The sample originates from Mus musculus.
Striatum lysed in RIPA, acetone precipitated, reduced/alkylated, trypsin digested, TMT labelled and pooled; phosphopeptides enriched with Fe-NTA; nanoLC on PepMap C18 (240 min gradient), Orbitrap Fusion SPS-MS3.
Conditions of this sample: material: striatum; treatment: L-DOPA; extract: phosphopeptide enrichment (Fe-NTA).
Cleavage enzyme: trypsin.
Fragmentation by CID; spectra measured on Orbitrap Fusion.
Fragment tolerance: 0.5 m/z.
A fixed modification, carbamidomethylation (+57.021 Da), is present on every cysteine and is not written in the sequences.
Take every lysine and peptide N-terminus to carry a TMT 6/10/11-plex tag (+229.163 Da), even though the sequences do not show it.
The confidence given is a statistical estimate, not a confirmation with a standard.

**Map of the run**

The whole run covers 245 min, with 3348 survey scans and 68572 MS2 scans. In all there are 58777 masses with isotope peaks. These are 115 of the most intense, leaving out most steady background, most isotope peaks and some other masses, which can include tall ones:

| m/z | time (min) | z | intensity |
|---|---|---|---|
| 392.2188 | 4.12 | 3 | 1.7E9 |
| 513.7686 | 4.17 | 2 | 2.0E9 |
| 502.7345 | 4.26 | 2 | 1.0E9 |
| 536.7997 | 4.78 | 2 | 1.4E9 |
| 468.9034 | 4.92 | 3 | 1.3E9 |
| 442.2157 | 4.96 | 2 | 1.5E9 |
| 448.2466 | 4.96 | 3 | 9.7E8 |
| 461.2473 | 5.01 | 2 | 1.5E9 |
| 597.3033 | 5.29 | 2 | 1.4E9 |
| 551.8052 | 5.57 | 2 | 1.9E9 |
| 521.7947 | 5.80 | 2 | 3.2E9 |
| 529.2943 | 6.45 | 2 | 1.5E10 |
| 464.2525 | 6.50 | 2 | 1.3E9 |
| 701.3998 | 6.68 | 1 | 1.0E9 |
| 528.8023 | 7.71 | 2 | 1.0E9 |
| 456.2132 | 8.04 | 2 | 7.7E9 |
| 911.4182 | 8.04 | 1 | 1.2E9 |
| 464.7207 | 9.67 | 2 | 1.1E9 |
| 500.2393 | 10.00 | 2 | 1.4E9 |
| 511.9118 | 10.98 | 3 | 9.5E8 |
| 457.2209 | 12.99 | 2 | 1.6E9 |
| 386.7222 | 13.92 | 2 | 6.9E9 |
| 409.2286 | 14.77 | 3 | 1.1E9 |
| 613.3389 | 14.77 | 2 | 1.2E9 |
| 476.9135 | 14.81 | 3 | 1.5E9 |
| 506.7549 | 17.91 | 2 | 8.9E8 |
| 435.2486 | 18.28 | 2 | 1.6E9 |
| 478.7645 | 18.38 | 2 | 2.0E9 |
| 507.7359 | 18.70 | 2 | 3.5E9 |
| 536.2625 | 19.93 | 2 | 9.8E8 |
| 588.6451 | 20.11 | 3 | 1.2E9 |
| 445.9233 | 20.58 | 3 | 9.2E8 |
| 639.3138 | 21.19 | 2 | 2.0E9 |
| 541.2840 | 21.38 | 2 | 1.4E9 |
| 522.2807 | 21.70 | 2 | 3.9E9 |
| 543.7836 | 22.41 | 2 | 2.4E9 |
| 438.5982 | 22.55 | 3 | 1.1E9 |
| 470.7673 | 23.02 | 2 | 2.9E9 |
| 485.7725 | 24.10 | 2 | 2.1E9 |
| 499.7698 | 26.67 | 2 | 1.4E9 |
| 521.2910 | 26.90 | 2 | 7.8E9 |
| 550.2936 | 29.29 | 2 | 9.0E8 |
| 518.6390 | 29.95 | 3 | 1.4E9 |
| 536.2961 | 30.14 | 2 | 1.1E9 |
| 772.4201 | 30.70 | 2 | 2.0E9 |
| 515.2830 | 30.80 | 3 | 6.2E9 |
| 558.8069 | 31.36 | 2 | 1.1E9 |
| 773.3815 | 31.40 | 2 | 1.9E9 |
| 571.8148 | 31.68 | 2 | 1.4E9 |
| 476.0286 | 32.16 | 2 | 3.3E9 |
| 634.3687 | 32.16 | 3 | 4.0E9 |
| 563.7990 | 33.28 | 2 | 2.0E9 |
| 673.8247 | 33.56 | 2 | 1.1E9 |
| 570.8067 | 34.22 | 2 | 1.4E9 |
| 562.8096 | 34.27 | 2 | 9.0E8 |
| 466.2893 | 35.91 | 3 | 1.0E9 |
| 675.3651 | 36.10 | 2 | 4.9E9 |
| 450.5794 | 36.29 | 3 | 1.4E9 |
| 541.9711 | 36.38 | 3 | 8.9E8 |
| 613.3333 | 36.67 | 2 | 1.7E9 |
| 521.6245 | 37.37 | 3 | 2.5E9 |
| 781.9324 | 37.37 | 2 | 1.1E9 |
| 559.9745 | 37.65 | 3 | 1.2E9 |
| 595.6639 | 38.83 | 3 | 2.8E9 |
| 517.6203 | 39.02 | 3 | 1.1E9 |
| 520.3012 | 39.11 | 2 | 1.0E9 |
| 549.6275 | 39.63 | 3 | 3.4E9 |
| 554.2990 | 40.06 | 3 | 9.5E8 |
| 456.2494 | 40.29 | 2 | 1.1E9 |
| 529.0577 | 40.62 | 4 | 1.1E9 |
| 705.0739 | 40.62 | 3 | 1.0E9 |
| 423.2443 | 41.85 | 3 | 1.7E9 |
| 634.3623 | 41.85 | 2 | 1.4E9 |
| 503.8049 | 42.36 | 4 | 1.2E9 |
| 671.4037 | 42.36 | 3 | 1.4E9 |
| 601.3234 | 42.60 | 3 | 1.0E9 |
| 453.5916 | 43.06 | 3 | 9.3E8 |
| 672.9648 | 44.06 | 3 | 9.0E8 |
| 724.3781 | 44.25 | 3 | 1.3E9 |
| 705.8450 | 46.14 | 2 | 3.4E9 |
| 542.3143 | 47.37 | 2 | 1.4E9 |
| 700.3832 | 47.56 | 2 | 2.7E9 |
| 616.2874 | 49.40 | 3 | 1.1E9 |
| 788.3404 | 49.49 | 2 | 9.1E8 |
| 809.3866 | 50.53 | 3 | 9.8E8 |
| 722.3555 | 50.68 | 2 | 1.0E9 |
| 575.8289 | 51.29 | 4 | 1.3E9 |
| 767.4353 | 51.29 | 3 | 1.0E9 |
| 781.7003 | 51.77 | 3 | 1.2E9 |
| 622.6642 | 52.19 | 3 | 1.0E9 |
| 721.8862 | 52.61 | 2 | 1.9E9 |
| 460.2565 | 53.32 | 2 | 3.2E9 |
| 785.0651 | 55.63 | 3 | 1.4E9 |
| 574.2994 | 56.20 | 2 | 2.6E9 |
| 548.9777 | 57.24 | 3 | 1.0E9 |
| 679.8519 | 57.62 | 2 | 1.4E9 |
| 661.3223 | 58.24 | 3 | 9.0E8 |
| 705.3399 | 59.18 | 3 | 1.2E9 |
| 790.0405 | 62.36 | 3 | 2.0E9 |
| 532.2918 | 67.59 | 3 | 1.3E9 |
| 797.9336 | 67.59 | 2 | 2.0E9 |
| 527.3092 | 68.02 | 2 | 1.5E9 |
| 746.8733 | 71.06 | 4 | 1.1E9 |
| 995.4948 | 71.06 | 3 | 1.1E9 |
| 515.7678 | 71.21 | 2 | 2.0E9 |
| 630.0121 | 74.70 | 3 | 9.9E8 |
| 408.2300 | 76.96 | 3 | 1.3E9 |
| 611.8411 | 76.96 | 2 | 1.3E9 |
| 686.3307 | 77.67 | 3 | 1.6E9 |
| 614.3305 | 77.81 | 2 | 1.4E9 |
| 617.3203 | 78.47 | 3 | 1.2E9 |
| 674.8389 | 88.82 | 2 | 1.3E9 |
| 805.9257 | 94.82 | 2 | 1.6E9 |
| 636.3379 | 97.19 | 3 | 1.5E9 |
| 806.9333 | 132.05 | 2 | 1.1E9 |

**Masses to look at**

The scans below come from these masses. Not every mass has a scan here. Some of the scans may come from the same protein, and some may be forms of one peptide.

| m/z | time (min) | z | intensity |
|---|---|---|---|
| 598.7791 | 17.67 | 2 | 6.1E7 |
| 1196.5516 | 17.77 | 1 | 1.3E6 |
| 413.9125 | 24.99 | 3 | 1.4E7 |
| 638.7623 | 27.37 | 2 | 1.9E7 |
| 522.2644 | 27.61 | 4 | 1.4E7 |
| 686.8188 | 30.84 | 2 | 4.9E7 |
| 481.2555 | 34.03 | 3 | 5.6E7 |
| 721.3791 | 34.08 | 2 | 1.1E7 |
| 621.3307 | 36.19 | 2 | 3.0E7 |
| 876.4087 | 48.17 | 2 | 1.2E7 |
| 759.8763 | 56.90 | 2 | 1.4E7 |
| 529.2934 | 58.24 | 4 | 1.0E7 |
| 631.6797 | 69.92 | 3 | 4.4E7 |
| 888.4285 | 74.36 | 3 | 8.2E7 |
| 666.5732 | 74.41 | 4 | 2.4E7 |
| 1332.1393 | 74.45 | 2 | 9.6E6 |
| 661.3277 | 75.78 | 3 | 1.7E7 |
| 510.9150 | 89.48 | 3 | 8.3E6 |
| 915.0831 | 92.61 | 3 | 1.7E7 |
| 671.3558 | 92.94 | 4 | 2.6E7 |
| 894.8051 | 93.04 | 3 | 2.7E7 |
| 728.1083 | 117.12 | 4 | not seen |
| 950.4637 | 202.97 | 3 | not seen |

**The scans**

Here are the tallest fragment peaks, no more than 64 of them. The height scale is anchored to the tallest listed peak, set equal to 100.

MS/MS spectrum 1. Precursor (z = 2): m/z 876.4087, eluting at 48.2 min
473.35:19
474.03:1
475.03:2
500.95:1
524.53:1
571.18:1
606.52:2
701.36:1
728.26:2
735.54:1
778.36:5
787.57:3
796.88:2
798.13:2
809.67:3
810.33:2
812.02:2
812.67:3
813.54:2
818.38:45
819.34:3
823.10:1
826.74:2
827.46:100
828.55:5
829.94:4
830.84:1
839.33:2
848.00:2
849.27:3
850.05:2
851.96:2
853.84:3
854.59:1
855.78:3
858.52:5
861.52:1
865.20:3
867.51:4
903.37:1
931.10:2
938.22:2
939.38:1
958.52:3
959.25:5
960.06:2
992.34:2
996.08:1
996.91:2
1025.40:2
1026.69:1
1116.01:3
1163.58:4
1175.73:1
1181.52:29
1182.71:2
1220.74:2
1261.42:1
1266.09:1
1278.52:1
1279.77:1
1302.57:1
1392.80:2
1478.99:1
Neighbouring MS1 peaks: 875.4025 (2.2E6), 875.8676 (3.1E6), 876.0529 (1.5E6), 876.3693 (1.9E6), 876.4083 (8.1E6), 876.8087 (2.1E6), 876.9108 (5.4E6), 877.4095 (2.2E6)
Suggested sequence: TTSCCVSSS[+79.9663]PK
Conf.: moderate, 70%
Could also be: TTSCCVSS[+79.9663]SPK (very weak, 20%)
From: Cyclin-Y (Ccny, Q8BGU5)
Fragments explained for the first candidate: 827.46 = p-H3PO4++, 1181.52 = b(9)-H3PO4, 473.35 = y(2), 867.51 = p-H2O++, 839.33 = b(5), 1182.71 = b(9)-H3PO4 isotope, 1278.52 = b(10)-H3PO4

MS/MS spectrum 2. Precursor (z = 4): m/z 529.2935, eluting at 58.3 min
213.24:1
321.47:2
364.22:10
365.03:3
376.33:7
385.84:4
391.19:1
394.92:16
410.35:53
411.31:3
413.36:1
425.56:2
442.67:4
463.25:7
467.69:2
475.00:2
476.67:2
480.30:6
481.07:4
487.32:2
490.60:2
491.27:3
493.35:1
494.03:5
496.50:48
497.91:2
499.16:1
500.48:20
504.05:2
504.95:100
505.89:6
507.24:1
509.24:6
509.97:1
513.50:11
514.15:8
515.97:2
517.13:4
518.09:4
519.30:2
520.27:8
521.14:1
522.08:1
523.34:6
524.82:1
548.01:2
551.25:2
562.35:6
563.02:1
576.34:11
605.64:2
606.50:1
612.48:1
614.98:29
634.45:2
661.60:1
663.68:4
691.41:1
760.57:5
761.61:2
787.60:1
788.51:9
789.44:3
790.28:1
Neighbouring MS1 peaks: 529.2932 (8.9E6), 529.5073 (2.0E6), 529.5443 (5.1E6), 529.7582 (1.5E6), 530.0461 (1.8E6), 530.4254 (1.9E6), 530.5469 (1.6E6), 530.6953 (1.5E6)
Suggested sequence: GPTRPPRPGT[+79.9663]PDLSK
Conf.: strong, 85%
Could also be: GPT[+79.9663]RPPRPGTPDLSK (very weak, 15%)
From: WD repeat-containing protein 7 (Wdr7, Q920I9)
Fragments explained for the first candidate: 504.95 = p-H3PO4++++, 410.35 = b(10)-H3PO4+++, 496.50 = b(7)++, 614.98 = b(10)-H3PO4++, 394.92 = y(5)++, 576.34 = y(3), 788.51 = y(5), 514.15 = y(7)++, 376.33 = y(1), 463.25 = y(2), 562.35 = y(8)++, 789.44 = y(5) isotope

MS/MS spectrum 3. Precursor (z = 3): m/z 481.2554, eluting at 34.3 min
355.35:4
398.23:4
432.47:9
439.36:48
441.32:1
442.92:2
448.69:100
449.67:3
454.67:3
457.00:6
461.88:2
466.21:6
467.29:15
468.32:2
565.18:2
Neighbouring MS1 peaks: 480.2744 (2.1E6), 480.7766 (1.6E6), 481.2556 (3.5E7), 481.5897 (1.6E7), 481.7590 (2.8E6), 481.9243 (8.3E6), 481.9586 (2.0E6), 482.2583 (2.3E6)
Suggested sequence: APS[+79.9663]PAPRPPSR
Conf.: strong, 90%
From: G protein-regulated inducer of neurite outgrowth 1 (Gprin1, Q3UNH4)
Peaks accounted for: 448.69 = p-H3PO4+++, 439.36 = y(8)++, 467.29 = b(3)-H3PO4, 355.35 = y(6)++, 398.23 = b(2), 468.32 = b(3)-H3PO4 isotope, 565.18 = b(3)

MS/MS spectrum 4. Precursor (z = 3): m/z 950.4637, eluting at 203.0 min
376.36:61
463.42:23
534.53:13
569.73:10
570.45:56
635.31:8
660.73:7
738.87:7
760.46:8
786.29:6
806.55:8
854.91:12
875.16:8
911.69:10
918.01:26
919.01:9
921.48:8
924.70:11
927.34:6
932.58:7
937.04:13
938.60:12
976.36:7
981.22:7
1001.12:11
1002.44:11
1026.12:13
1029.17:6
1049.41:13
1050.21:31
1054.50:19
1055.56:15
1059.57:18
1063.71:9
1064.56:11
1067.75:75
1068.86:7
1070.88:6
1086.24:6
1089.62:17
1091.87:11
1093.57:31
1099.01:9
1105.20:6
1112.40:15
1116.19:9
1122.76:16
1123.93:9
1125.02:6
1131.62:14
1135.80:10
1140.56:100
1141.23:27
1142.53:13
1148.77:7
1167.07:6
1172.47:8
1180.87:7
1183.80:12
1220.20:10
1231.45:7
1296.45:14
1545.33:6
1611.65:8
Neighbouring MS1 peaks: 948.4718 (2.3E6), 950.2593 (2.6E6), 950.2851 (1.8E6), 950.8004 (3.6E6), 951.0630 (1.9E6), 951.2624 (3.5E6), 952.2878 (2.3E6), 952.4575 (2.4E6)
Suggested sequence: CNS[+79.9663]LAFGGYLSEVVEENTPPK
Conf.: very weak, 20%
Could also be: CNSLAFGGYLSEVVEENT[+79.9663]PPK (very weak, 5%); CNSLAFGGYLS[+79.9663]EVVEENTPPK (very weak, 5%)
From: Ubiquitin carboxyl-terminal hydrolase CYLD (Cyld, Q80TQ2), if the peptide is right
Fragments explained for the first candidate: 1140.56 = b(18)++, 376.36 = y(1), 570.45 = y(3), 918.01 = p-H3PO4+++, 1059.57 = b(7), 1131.62 = b(18)-H2O++, 1142.53 = y(8), 1002.44 = b(6), 1091.87 = b(18)-H3PO4++, 924.70 = y(15)++, 786.29 = y(12)++

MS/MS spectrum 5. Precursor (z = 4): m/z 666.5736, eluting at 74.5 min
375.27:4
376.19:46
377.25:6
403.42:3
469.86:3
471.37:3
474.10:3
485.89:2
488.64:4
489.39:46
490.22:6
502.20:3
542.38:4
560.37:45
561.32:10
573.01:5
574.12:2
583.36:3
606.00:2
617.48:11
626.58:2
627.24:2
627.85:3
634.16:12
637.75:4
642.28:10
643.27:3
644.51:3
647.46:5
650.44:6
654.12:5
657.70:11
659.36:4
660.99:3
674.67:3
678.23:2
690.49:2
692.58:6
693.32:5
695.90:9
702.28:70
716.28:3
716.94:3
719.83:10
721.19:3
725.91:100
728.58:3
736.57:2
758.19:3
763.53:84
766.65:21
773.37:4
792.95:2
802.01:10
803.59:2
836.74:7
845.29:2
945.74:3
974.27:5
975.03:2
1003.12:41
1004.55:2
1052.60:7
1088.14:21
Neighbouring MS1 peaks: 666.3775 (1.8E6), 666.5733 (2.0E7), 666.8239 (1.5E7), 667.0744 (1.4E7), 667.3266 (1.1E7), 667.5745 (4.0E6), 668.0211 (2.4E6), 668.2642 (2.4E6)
Suggested sequence: NHPGSDTS[+79.9663]PEAEASSGGGGVALK
Conf.: strong, 85%
Could also be: NHPGSDTSPEAEAS[+79.9663]SGGGGVALK (very weak, 5%)
From: Large neutral amino acids transporter small subunit 2 (Slc7a8, Q9QXW9)
Fragments explained for the first candidate: 702.28 = b(11)++, 489.39 = y(2), 376.19 = y(1), 560.37 = y(3), 1003.12 = b(19)++, 766.65 = b(12)++, 1088.14 = b(21)++, 617.48 = b(10)-H3PO4++, 802.01 = b(13)++, 642.28 = p-H3PO4++++, 1052.60 = b(20)++, 377.25 = y(1) isotope, 490.22 = y(2) isotope, 659.36 = y(4), 773.37 = y(6)

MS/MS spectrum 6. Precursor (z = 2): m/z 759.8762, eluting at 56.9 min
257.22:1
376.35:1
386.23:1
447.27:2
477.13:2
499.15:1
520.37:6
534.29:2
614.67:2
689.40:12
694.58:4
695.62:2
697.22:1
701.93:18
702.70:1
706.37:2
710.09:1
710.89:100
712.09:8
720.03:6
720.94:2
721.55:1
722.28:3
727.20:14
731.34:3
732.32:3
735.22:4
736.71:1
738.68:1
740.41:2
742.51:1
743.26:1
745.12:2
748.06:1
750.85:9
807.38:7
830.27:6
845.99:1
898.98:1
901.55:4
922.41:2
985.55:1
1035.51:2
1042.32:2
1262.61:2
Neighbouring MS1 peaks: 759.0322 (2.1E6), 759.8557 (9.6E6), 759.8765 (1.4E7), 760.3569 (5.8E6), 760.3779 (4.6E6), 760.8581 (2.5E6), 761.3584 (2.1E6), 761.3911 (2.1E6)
Suggested sequence: S[+79.9663]SLDGSESAK
Conf.: weak, 55%
Could also be: SS[+79.9663]LDGSESAK (weak, 45%)
From: Probable G-protein coupled receptor 162 (Gpr162, Q3UN16)
Fragments explained for the first candidate: 710.89 = p-H3PO4++, 750.85 = p-H2O++, 807.38 = y(6), 1035.51 = y(8), 534.29 = y(3), 447.27 = y(2), 386.23 = b(2)-H3PO4

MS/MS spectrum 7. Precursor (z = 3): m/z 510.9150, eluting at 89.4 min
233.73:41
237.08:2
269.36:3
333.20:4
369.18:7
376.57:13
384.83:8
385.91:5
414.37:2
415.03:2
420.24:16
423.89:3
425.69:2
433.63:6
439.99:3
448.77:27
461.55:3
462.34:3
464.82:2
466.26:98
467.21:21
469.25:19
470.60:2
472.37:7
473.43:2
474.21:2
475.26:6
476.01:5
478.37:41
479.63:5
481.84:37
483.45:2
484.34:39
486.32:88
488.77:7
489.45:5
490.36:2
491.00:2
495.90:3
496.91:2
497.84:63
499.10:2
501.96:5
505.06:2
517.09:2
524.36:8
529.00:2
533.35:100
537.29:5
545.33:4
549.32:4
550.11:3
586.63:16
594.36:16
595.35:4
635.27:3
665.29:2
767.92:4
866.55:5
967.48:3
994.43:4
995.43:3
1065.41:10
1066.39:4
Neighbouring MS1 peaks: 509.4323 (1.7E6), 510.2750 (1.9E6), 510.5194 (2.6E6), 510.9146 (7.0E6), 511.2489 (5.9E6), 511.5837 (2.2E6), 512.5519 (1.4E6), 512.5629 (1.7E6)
Suggested sequence: APS[+79.9663]WDAGAPPPR
Conf.: very strong, 99%
From: G protein-regulated inducer of neurite outgrowth 1 (Gprin1, Q3UNH4)
Peaks accounted for: 533.35 = b(8)++, 466.26 = y(4), 497.84 = b(7)++, 233.73 = y(4)++, 478.37 = p-H3PO4+++, 448.77 = b(7)-H3PO4++, 469.25 = b(6)++, 420.24 = b(6)-H3PO4++, 594.36 = y(6), 376.57 = b(4)++, 1065.41 = b(8), 524.36 = b(8)-H2O++, 369.18 = y(3), 1066.39 = b(8) isotope, 994.43 = b(7), 595.35 = y(6) isotope, 333.20 = y(7)++, 967.48 = b(8)-H3PO4, 995.43 = b(7) isotope, 665.29 = y(7)

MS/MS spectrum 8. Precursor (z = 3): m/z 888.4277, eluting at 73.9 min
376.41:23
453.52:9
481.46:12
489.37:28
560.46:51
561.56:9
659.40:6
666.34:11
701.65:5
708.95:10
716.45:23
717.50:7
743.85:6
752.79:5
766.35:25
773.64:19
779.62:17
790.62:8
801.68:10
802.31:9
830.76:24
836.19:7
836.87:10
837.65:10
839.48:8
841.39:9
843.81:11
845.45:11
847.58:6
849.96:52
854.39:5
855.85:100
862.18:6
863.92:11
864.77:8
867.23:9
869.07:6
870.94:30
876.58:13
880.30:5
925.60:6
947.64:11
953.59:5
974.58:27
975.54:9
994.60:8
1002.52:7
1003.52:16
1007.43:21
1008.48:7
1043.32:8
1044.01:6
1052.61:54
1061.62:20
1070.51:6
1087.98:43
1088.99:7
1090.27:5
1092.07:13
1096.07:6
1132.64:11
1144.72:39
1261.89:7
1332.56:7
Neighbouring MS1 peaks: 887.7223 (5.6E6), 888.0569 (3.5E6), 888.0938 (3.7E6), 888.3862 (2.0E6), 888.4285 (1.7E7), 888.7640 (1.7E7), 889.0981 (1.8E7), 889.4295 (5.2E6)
Same neutral mass as scan 5, in a different charge state. Shared peaks include that scan's b(13)++, b(20)++, b(21)++, y(1), y(2), y(3), y(4) and y(6).
Suggested sequence: NHPGSDTS[+79.9663]PEAEASSGGGGVALK
Conf.: moderate, 75%
Could also be: NHPGS[+79.9663]DTSPEAEASSGGGGVALK (very weak, 15%); NHPGSDT[+79.9663]SPEAEASSGGGGVALK (very weak, 10%)
From: Large neutral amino acids transporter small subunit 2 (Slc7a8, Q9QXW9)
Fragments explained for the first candidate: 855.85 = p-H3PO4+++, 1052.61 = b(20)++, 560.46 = y(3), 1087.98 = b(21)++, 1144.72 = b(22)++, 489.37 = y(2), 974.58 = y(9) or b(18)++, 766.35 = b(12)++, 830.76 = y(7), 376.41 = y(1), 716.45 = y(5), 1007.43 = b(8)-H3PO4, 1061.62 = y(10), 773.64 = y(6), 1092.07 = y(21)++, 481.46 = b(2), 1132.64 = y(11), 863.92 = y(16)++, 845.45 = b(14)++, 666.34 = b(10)++, 801.68 = b(13)++, 561.56 = y(3) isotope, 1008.48 = b(8)-H3PO4 isotope, 1261.89 = y(12), 659.40 = y(4), 925.60 = b(18)-H3PO4++, 752.79 = b(13)-H3PO4++

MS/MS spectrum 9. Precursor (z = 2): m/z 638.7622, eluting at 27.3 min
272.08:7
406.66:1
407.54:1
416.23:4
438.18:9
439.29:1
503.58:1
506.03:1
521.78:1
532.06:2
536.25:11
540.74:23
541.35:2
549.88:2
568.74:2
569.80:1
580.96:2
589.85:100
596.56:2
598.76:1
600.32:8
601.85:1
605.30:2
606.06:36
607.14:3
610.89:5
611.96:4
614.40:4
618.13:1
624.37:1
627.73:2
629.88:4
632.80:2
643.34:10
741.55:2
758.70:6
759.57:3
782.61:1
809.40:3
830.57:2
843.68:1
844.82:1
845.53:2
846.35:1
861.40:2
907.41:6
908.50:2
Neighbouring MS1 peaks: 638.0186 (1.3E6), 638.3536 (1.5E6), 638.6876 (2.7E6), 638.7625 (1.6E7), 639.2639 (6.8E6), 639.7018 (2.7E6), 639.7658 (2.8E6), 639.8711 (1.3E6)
Suggested sequence: ADSAS[+79.9663]PS[+79.9663]PR
Conf.: strong, 95%
From: G protein-regulated inducer of neurite outgrowth 1 (Gprin1, Q3UNH4)
Peaks accounted for: 589.85 = p-H3PO4++, 536.25 = y(4), 643.34 = b(5)-H3PO4, 438.18 = y(4)-H3PO4, 272.08 = y(2), 907.41 = b(7)-H3PO4, 629.88 = p-H2O++, 416.23 = b(2), 861.40 = y(7), 908.50 = b(7)-H3PO4 isotope, 605.30 = y(5)-H3PO4

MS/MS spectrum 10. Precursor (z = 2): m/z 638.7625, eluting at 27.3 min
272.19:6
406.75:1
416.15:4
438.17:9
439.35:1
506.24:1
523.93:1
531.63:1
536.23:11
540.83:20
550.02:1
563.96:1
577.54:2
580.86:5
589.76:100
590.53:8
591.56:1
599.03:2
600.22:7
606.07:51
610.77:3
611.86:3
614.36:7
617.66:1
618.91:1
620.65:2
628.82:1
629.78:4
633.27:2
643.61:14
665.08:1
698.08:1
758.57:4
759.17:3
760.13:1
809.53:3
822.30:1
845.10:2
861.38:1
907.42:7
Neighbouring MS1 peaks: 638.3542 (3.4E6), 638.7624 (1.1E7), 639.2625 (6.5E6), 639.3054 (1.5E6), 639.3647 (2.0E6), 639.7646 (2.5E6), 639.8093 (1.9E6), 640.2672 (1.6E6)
The same precursor as scan 9 and at about the same time. Recurring here: scan 9's b(2), y(2) and y(4).
Suggested sequence: ADSAS[+79.9663]PS[+79.9663]PR
Conf.: moderate, 80%
Could also be: ADS[+79.9663]ASPS[+79.9663]PR (very weak, 15%)
From: G protein-regulated inducer of neurite outgrowth 1 (Gprin1, Q3UNH4)
Fragments explained for the first candidate: 589.76 = p-H3PO4++, 643.61 = b(5)-H3PO4, 536.23 = y(4), 438.17 = y(4)-H3PO4, 907.42 = b(7)-H3PO4, 272.19 = y(2), 416.15 = b(2), 629.78 = p-H2O++

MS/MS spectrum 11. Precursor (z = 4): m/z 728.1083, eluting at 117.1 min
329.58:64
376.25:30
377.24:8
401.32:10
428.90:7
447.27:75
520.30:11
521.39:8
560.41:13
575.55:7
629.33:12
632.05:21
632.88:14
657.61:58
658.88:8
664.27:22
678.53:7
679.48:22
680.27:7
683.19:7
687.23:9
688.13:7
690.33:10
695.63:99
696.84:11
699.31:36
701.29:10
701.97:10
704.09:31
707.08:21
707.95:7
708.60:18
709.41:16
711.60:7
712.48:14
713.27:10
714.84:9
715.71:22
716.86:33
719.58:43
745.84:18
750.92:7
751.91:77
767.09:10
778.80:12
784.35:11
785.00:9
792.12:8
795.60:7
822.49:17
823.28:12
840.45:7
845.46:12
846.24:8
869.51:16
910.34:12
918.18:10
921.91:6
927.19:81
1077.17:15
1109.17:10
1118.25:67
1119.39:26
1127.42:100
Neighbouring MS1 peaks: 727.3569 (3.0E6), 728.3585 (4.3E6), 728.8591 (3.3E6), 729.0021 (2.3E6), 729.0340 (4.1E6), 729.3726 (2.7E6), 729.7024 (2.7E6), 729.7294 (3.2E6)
Suggested sequence: LDNT[+79.9663]PASPPRSPTEPSDT[+79.9663]PIAK
Conf.: very weak, 30%
Could also be: LDNT[+79.9663]PASPPRSPTEPS[+79.9663]DTPIAK (very weak, 15%); LDNT[+79.9663]PASPPRS[+79.9663]PTEPSDTPIAK (very weak, 15%); LDNT[+79.9663]PAS[+79.9663]PPRSPTEPSDTPIAK (very weak, 15%)
From: Transforming acidic coiled-coil-containing protein 2 (Tacc2, Q9JJG0), if the peptide is right
Fragments explained for the first candidate: 1127.42 = b(18)++, 447.27 = y(2), 657.61 = y(4), 704.09 = p-H3PO4++++, 376.25 = y(1), 822.49 = b(13)++, 560.41 = y(3), 910.34 = b(7)-H3PO4, 377.24 = y(1) isotope

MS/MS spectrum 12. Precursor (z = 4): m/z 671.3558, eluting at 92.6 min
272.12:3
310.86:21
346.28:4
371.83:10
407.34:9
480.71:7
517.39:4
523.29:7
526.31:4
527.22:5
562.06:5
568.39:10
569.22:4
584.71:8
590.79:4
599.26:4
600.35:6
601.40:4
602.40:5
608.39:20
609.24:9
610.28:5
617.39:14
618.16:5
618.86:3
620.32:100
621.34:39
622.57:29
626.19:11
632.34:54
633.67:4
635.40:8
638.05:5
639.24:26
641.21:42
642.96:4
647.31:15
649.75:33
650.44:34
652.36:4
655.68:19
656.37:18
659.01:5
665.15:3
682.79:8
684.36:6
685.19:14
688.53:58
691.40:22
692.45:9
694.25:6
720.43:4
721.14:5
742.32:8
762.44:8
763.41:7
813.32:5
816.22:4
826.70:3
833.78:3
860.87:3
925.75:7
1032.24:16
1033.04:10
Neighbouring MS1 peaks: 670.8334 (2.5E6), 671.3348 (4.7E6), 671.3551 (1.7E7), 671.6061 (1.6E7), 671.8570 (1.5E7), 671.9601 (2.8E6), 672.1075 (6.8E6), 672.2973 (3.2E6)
Suggested sequence: DLAAAAAQKS[+79.9663]PSAEAAAPPPGPR
Conf.: very strong, 98%
From: G protein-regulated inducer of neurite outgrowth 1 (Gprin1, Q3UNH4)
Peaks accounted for: 620.32 = y(6), 621.34 = y(6) isotope, 649.75 = b(9)++, 691.40 = y(7), 310.86 = y(6)++, 1032.24 = b(17)++, 647.31 = p-H3PO4++++, 371.83 = b(6)++, 407.34 = b(7)++, 692.45 = y(7) isotope, 742.32 = b(6), 762.44 = y(8), 523.29 = y(5), 600.35 = b(4), 813.32 = b(7), 517.39 = y(11)++, 272.12 = y(2)

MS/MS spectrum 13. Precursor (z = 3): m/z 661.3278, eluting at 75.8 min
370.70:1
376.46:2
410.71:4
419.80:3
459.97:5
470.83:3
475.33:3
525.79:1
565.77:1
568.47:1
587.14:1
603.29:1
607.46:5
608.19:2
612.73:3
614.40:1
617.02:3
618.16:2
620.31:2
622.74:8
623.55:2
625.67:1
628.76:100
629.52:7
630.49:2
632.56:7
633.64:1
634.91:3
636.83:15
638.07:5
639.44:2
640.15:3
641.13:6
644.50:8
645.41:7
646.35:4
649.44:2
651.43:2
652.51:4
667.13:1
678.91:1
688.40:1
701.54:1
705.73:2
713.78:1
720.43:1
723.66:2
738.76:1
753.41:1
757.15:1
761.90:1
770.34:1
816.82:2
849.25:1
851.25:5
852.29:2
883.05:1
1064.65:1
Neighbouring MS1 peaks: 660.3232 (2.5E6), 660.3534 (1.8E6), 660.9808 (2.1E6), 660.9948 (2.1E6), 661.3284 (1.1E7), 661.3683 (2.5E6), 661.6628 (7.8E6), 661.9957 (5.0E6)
Suggested sequence: RLS[+79.9663]HDETNIFSTPR
Conf.: strong, 85%
Could also be: RLSHDET[+79.9663]NIFSTPR (very weak, 15%)
From: Probable G-protein coupled receptor 162 (Gpr162, Q3UN16)
Fragments explained for the first candidate: 628.76 = p-H3PO4+++, 607.46 = y(5), 410.71 = b(5)-H3PO4++, 475.33 = b(6)-H3PO4++

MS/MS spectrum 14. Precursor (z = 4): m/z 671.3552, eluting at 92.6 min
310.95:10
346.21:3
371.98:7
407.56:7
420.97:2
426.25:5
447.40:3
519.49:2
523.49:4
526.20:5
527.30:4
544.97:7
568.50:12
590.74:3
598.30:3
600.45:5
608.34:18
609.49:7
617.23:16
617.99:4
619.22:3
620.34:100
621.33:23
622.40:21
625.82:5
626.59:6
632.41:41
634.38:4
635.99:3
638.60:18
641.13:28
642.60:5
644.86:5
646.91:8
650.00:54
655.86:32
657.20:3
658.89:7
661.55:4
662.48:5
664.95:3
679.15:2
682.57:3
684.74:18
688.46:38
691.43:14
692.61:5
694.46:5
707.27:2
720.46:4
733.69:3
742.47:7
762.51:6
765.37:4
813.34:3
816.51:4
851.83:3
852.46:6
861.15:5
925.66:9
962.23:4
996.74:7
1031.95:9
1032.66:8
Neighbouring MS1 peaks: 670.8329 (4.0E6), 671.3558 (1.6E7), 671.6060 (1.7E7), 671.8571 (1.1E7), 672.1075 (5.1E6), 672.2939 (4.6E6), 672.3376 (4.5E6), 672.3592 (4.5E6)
Same precursor as scan 12 and at about the same time. The peaks in common include scan 12's b(6), b(7), b(9)++, y(6), y(6)++, y(7) and y(8).
Suggested sequence: DLAAAAAQKS[+79.9663]PSAEAAAPPPGPR
Conf.: strong, 90%
Could also be: DLAAAAAQKSPS[+79.9663]AEAAAPPPGPR (very weak, 10%)
From: G protein-regulated inducer of neurite outgrowth 1 (Gprin1, Q3UNH4)
Fragments explained for the first candidate: 620.34 = y(6), 650.00 = b(9)++, 621.33 = y(6) isotope, 684.74 = b(10)-H3PO4++, 691.43 = y(7), 310.95 = y(6)++, 1031.95 = b(17)++ or b(18)-H3PO4++, 925.66 = b(14)++, 646.91 = p-H3PO4++++, 742.47 = b(6), 762.51 = y(8), 692.61 = y(7) isotope, 861.15 = b(13)++, 426.25 = y(4), 813.34 = b(7)

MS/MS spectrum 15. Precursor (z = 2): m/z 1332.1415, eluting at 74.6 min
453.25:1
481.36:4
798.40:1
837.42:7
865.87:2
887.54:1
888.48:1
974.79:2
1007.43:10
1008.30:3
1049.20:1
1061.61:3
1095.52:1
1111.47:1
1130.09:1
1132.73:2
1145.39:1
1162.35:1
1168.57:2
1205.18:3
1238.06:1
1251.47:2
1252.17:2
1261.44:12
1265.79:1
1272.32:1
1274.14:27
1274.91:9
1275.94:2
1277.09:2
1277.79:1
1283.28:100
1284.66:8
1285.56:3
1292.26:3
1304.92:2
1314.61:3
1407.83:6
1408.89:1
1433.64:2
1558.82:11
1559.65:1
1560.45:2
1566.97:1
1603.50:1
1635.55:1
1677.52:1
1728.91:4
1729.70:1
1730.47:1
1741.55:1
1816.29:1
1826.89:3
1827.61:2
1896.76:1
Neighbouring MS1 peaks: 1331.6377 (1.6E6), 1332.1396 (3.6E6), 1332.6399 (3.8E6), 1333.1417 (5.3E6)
Suggested sequence: NHPGSDTS[+79.9663]PEAEASSGGGGVALK
Conf.: strong, 85%
Could also be: NHPGSDT[+79.9663]SPEAEASSGGGGVALK (very weak, 5%)
From: Large neutral amino acids transporter small subunit 2 (Slc7a8, Q9QXW9)
Fragments explained for the first candidate: 1283.28 = p-H3PO4++, 1558.82 = y(15), 1007.43 = b(8)-H3PO4, 837.42 = b(6), 481.36 = b(2), 1728.91 = y(17)-H3PO4, 1826.89 = y(17), 1061.61 = y(10), 1314.61 = b(10)-NH3, 1008.30 = b(8)-H3PO4 isotope, 1132.73 = y(11), 1433.64 = b(12)-H3PO4, 887.54 = y(8), 1559.65 = y(15) isotope

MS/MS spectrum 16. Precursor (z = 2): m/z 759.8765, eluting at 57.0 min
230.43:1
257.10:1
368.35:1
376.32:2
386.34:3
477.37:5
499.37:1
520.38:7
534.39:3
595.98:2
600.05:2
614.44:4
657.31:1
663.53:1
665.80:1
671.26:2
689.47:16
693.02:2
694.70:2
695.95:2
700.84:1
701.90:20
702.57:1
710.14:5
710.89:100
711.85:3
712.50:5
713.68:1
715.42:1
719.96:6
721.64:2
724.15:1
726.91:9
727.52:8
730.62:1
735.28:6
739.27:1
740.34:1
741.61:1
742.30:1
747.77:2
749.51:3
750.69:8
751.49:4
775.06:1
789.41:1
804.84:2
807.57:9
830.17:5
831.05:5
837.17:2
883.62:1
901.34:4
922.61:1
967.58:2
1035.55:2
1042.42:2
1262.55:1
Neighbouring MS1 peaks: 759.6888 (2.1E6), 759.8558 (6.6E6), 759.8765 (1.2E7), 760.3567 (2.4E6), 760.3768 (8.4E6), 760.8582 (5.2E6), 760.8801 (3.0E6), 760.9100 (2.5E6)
Suggested sequence: S[+79.9663]SLDGSESAK
Conf.: weak, 55%
Could also be: SS[+79.9663]LDGSESAK (weak, 45%)
From: Probable G-protein coupled receptor 162 (Gpr162, Q3UN16)
Fragments explained for the first candidate: 710.89 = p-H3PO4++, 807.57 = y(6), 712.50 = b(4), 614.44 = b(4)-H3PO4, 386.34 = b(2)-H3PO4, 534.39 = y(3), 1035.55 = y(8), 499.37 = b(3)-H3PO4, 713.68 = b(4) isotope

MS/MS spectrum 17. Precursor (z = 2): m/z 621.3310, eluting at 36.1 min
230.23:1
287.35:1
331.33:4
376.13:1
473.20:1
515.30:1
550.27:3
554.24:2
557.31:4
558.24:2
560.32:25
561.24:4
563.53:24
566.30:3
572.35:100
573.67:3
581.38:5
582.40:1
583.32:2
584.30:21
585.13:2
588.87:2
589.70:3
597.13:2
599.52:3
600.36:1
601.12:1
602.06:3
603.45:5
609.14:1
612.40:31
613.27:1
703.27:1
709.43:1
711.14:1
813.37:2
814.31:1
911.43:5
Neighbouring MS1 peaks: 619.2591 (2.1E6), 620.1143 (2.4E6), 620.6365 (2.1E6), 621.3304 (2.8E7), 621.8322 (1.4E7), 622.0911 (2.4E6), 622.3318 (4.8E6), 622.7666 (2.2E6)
Suggested sequence: TPSS[+79.9663]PSK
Conf.: weak, 60%
Could also be: TPSSPS[+79.9663]K (very weak, 5%)
From: Transforming acidic coiled-coil-containing protein 2 (Tacc2, Q9JJG0), if the peptide is right
Fragments explained for the first candidate: 572.35 = p-H3PO4++, 612.40 = p-H2O++, 560.32 = y(3), 584.30 = b(4)-H3PO4, 911.43 = y(6), 331.33 = b(1), 561.24 = y(3) isotope, 585.13 = b(4)-H3PO4 isotope, 813.37 = y(6)-H3PO4, 814.31 = y(6)-H3PO4 isotope

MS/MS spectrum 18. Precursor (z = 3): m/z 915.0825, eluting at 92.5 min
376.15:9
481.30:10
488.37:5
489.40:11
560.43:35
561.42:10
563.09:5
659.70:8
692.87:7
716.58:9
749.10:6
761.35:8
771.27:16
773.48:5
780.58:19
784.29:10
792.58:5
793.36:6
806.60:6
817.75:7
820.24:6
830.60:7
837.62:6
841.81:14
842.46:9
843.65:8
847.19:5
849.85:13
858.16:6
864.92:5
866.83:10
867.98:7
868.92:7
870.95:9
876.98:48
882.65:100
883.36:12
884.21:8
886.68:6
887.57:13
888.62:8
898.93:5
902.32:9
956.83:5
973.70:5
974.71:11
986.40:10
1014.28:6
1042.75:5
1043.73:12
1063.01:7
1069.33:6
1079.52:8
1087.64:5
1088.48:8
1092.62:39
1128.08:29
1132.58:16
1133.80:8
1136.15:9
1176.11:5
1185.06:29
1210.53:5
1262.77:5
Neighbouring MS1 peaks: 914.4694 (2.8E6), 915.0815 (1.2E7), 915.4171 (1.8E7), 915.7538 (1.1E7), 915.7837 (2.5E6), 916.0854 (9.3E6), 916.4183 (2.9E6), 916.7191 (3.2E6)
Suggested sequence: NHPGS[+79.9663]DTS[+79.9663]PEAEASSGGGGVALK
Conf.: weak, 45%
Could also be: NHPGSDT[+79.9663]S[+79.9663]PEAEASSGGGGVALK (weak, 45%); NHPGS[+79.9663]DT[+79.9663]SPEAEASSGGGGVALK (very weak, 5%)
From: Large neutral amino acids transporter small subunit 2 (Slc7a8, Q9QXW9)
Fragments explained for the first candidate: 882.65 = p-H3PO4+++, 1092.62 = b(20)++, 560.43 = y(3), 1128.08 = b(21)++, 1132.58 = y(11), 841.81 = b(13)++, 887.57 = y(8), 1043.73 = b(20)-H3PO4++ or y(10)-H2O, 489.40 = y(2), 974.71 = y(9), 561.42 = y(3) isotope, 481.30 = b(2), 784.29 = b(5)-H2O, 376.15 = y(1), 716.58 = y(5), 888.62 = y(8) isotope, 692.87 = b(11)-H3PO4++, 830.60 = y(7), 806.60 = b(12)++, 773.48 = y(6), 864.92 = y(17)-H3PO4++

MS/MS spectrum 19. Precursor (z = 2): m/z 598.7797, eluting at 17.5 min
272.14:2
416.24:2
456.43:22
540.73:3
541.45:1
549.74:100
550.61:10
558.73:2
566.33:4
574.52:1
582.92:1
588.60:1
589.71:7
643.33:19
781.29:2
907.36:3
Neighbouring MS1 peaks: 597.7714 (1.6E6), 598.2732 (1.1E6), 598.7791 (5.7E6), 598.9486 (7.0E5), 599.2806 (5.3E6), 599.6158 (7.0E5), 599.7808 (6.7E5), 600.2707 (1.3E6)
Against scan 9, the neutral mass is about 79.96 Da lighter. Recurring here: that scan's b(2) and y(2). Moved by the same mass: scan 9's y(4) to 456.43, y(7) to 781.29.
Suggested sequence: ADSAS[+79.9663]PSPR
Conf.: strong, 90%
From: G protein-regulated inducer of neurite outgrowth 1 (Gprin1, Q3UNH4)
Peaks accounted for: 549.74 = p-H3PO4++, 456.43 = y(4), 643.33 = b(5)-H3PO4, 589.71 = p-H2O++, 907.36 = b(7)-H2O, 272.14 = y(2), 416.24 = b(2), 781.29 = y(7)

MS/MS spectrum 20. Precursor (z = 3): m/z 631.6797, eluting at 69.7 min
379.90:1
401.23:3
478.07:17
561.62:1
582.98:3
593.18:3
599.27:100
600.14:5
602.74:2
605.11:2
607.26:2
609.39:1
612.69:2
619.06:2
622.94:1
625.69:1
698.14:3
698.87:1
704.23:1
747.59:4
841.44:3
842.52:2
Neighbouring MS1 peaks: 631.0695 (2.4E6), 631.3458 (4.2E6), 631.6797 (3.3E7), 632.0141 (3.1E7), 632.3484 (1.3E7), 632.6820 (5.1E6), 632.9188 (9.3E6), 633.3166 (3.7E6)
Suggested sequence: NSELVS[+79.9663]PVKPER
Conf.: moderate, 80%
Could also be: NS[+79.9663]ELVSPVKPER (very weak, 10%)
From: G protein-regulated inducer of neurite outgrowth 1 (Gprin1, Q3UNH4)
Fragments explained for the first candidate: 599.27 = p-H3PO4+++, 478.07 = y(6)++, 698.14 = b(9)-H3PO4++, 841.44 = b(6)-H3PO4, 401.23 = y(3)

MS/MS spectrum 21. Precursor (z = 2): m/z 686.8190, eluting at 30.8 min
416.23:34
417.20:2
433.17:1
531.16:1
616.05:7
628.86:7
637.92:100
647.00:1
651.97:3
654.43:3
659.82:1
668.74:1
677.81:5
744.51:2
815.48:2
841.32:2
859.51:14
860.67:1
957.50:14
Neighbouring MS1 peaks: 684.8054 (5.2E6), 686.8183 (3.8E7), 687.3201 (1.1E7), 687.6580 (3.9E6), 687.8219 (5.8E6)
Suggested sequence: VTGS[+79.9663]TSDPGSR
Conf.: weak, 40%
Could also be: VT[+79.9663]GSTSDPGSR (very weak, 30%); VTGSTS[+79.9663]DPGSR (very weak, 10%)
From: Ubiquitin carboxyl-terminal hydrolase CYLD (Cyld, Q80TQ2)
Fragments explained for the first candidate: 637.92 = p-H3PO4++, 416.23 = y(4), 957.50 = b(7), 859.51 = b(7)-H3PO4, 677.81 = p-H2O++, 654.43 = b(4), 417.20 = y(4) isotope, 744.51 = b(6)-H3PO4, 860.67 = b(7)-H3PO4 isotope

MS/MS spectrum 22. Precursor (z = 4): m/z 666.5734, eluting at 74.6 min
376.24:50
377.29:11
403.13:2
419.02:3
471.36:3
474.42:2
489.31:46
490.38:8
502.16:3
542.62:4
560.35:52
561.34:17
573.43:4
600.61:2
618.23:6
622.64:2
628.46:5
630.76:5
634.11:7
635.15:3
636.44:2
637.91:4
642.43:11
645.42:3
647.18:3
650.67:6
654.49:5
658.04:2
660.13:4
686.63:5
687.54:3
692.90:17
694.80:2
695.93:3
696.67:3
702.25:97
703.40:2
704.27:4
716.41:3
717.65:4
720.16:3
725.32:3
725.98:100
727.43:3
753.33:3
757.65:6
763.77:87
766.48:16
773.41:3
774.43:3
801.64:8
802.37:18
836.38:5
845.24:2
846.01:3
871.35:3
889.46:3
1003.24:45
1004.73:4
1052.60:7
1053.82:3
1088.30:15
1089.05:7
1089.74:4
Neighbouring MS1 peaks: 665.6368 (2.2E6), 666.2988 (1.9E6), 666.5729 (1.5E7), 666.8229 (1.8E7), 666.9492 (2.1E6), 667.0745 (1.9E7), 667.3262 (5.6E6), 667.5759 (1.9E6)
Same precursor as scan 5 and at about the same time. The peaks in common include that scan's b(11)++, b(12)++, b(13)++, y(1), y(2), y(3) and y(6).
Suggested sequence: NHPGSDTS[+79.9663]PEAEASSGGGGVALK
Conf.: moderate, 75%
Could also be: NHPGSDT[+79.9663]SPEAEASSGGGGVALK (very weak, 10%); NHPGS[+79.9663]DTSPEAEASSGGGGVALK (very weak, 5%); NHPGSDTSPEAEAS[+79.9663]SGGGGVALK (very weak, 5%)
From: Large neutral amino acids transporter small subunit 2 (Slc7a8, Q9QXW9)
Fragments explained for the first candidate: 702.25 = b(11)++, 560.35 = y(3), 376.24 = y(1), 489.31 = y(2), 1003.24 = b(19)++ or b(20)-H3PO4++, 561.34 = y(3) isotope, 692.90 = b(11)-H2O++, 766.48 = b(12)++, 1088.30 = b(21)++ or b(8)-NH3, 377.29 = y(1) isotope, 801.64 = b(13)++, 490.38 = y(2) isotope, 716.41 = y(5), 773.41 = y(6)

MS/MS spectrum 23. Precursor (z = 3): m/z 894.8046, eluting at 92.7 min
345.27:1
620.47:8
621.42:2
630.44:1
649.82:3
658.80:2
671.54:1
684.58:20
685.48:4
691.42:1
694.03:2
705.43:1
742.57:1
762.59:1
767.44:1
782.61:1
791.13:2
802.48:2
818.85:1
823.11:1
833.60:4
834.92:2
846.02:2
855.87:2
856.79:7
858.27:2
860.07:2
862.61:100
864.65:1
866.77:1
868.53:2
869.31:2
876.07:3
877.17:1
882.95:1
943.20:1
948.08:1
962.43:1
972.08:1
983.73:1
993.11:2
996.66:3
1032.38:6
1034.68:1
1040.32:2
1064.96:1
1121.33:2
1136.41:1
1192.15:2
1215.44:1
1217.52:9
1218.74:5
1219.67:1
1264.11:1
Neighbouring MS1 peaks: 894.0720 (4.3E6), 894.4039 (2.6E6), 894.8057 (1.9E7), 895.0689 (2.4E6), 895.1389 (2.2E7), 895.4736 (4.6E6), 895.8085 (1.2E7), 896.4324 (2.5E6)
Suggested sequence: DLAAAAAQKS[+79.9663]PSAEAAAPPPGPR
Conf.: very strong, 98%
From: G protein-regulated inducer of neurite outgrowth 1 (Gprin1, Q3UNH4)
Peaks accounted for: 862.61 = p-H3PO4+++, 684.58 = b(10)-H3PO4++ or y(14)-NH3++, 1217.52 = y(13), 620.47 = y(6), 833.60 = y(9), 996.66 = b(16)++, 621.42 = y(6) isotope

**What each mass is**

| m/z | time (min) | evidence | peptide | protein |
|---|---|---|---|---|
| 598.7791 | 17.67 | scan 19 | ADSAS[+79.9663]PSPR | Gprin1 |
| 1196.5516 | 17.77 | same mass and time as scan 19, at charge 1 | ADSAS[+79.9663]PSPR | Gprin1 |
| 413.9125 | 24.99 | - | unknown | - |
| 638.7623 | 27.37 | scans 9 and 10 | ADSAS[+79.9663]PS[+79.9663]PR | Gprin1 |
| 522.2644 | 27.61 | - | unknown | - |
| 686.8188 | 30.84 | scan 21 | VTGS[+79.9663]TSDPGSR (site uncertain) | Cyld |
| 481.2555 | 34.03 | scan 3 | APS[+79.9663]PAPRPPSR | Gprin1 |
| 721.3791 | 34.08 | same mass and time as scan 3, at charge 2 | APS[+79.9663]PAPRPPSR | Gprin1 |
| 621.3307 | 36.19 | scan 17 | TPSS[+79.9663]PSK (uncertain) | Tacc2, if the peptide is right |
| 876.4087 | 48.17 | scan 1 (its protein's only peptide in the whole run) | TTSCCVSSS[+79.9663]PK (site uncertain) | Ccny (rests on one peptide) |
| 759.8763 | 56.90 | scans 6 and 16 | S[+79.9663]SLDGSESAK (site uncertain) | Gpr162 |
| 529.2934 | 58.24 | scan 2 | GPTRPPRPGT[+79.9663]PDLSK (site uncertain) | Wdr7 |
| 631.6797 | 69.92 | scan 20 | NSELVS[+79.9663]PVKPER (site uncertain) | Gprin1 |
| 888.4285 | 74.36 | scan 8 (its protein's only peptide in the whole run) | NHPGSDTS[+79.9663]PEAEASSGGGGVALK (site uncertain) | Slc7a8 (rests on one peptide) |
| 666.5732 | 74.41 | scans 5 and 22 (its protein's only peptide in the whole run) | NHPGSDTS[+79.9663]PEAEASSGGGGVALK (site uncertain) | Slc7a8 (rests on one peptide) |
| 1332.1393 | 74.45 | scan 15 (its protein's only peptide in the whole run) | NHPGSDTS[+79.9663]PEAEASSGGGGVALK (site uncertain) | Slc7a8 (rests on one peptide) |
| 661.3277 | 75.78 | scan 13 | RLS[+79.9663]HDETNIFSTPR (site uncertain) | Gpr162 |
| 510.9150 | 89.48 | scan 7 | APS[+79.9663]WDAGAPPPR | Gprin1 |
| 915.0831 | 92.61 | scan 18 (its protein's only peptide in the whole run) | NHPGS[+79.9663]DTS[+79.9663]PEAEASSGGGGVALK (site uncertain) | Slc7a8 (rests on one peptide) |
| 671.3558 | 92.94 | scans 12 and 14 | DLAAAAAQKS[+79.9663]PSAEAAAPPPGPR | Gprin1 |
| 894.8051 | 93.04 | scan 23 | DLAAAAAQKS[+79.9663]PSAEAAAPPPGPR | Gprin1 |
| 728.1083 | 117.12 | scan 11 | LDNT[+79.9663]PASPPRSPTEPSDT[+79.9663]PIAK (only a guess) | Tacc2, if the peptide is right |
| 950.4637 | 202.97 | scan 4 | CNS[+79.9663]LAFGGYLSEVVEENTPPK (only a guess) | Cyld, if the peptide is right |

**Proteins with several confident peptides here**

- Scans 3, 7, 9, 10, 12, 14, 19, 20 and 23: 5 peptides of G protein-regulated inducer of neurite outgrowth 1 (Gprin1, Q3UNH4). These scans cover residues 364-375, 616-624, 682-704, 712-723 and 762-772 of its 932 residues.
- Scans 6, 13 and 16: 2 peptides of Probable G-protein coupled receptor 162 (Gpr162, Q3UN16). These scans cover residues 255-264 and 411-424 of its 588 residues.